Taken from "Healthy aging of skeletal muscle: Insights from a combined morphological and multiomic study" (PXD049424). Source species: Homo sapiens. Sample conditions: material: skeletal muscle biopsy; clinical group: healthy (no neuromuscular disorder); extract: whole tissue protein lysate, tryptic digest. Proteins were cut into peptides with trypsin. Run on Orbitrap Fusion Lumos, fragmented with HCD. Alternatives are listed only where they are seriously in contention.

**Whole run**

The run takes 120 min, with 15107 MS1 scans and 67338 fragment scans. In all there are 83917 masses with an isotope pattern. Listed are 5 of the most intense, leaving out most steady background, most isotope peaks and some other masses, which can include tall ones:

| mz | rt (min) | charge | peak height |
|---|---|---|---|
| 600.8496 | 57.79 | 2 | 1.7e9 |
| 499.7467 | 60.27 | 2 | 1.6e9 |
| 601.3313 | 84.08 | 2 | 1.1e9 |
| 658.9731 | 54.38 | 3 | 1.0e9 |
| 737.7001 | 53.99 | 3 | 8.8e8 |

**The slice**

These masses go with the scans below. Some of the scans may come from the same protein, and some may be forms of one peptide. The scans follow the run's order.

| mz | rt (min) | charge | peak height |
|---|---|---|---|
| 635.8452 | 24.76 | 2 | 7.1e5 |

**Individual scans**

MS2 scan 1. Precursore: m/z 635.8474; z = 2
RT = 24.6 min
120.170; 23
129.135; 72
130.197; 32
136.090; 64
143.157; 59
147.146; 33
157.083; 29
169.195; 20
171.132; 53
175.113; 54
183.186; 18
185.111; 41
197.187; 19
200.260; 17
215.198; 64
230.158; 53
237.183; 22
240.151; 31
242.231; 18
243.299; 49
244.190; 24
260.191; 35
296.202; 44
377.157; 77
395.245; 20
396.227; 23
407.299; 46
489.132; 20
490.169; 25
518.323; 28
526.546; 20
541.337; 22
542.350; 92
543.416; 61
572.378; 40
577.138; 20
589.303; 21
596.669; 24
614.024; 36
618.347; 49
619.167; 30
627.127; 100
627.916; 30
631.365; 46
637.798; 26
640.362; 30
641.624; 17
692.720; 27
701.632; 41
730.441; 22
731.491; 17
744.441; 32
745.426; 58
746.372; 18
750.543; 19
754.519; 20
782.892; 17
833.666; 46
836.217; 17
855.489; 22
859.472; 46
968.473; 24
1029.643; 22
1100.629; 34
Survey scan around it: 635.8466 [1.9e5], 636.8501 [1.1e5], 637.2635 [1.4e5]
Hits:
1. [Formyl]-RQVEVLTNQR, 35%
2. something else, 65%
Source protein: Desmin (DES, P17661), if the peptide is right
Explained peaks:
mz,ion
175.113,y1
185.111,b1
631.365,y5
640.362,b5
730.441,y6
859.472,y7

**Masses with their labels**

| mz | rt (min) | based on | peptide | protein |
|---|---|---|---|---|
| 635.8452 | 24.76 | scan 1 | [Formyl]-RQVEVLTNQR (only a guess) | DES, if the peptide is right |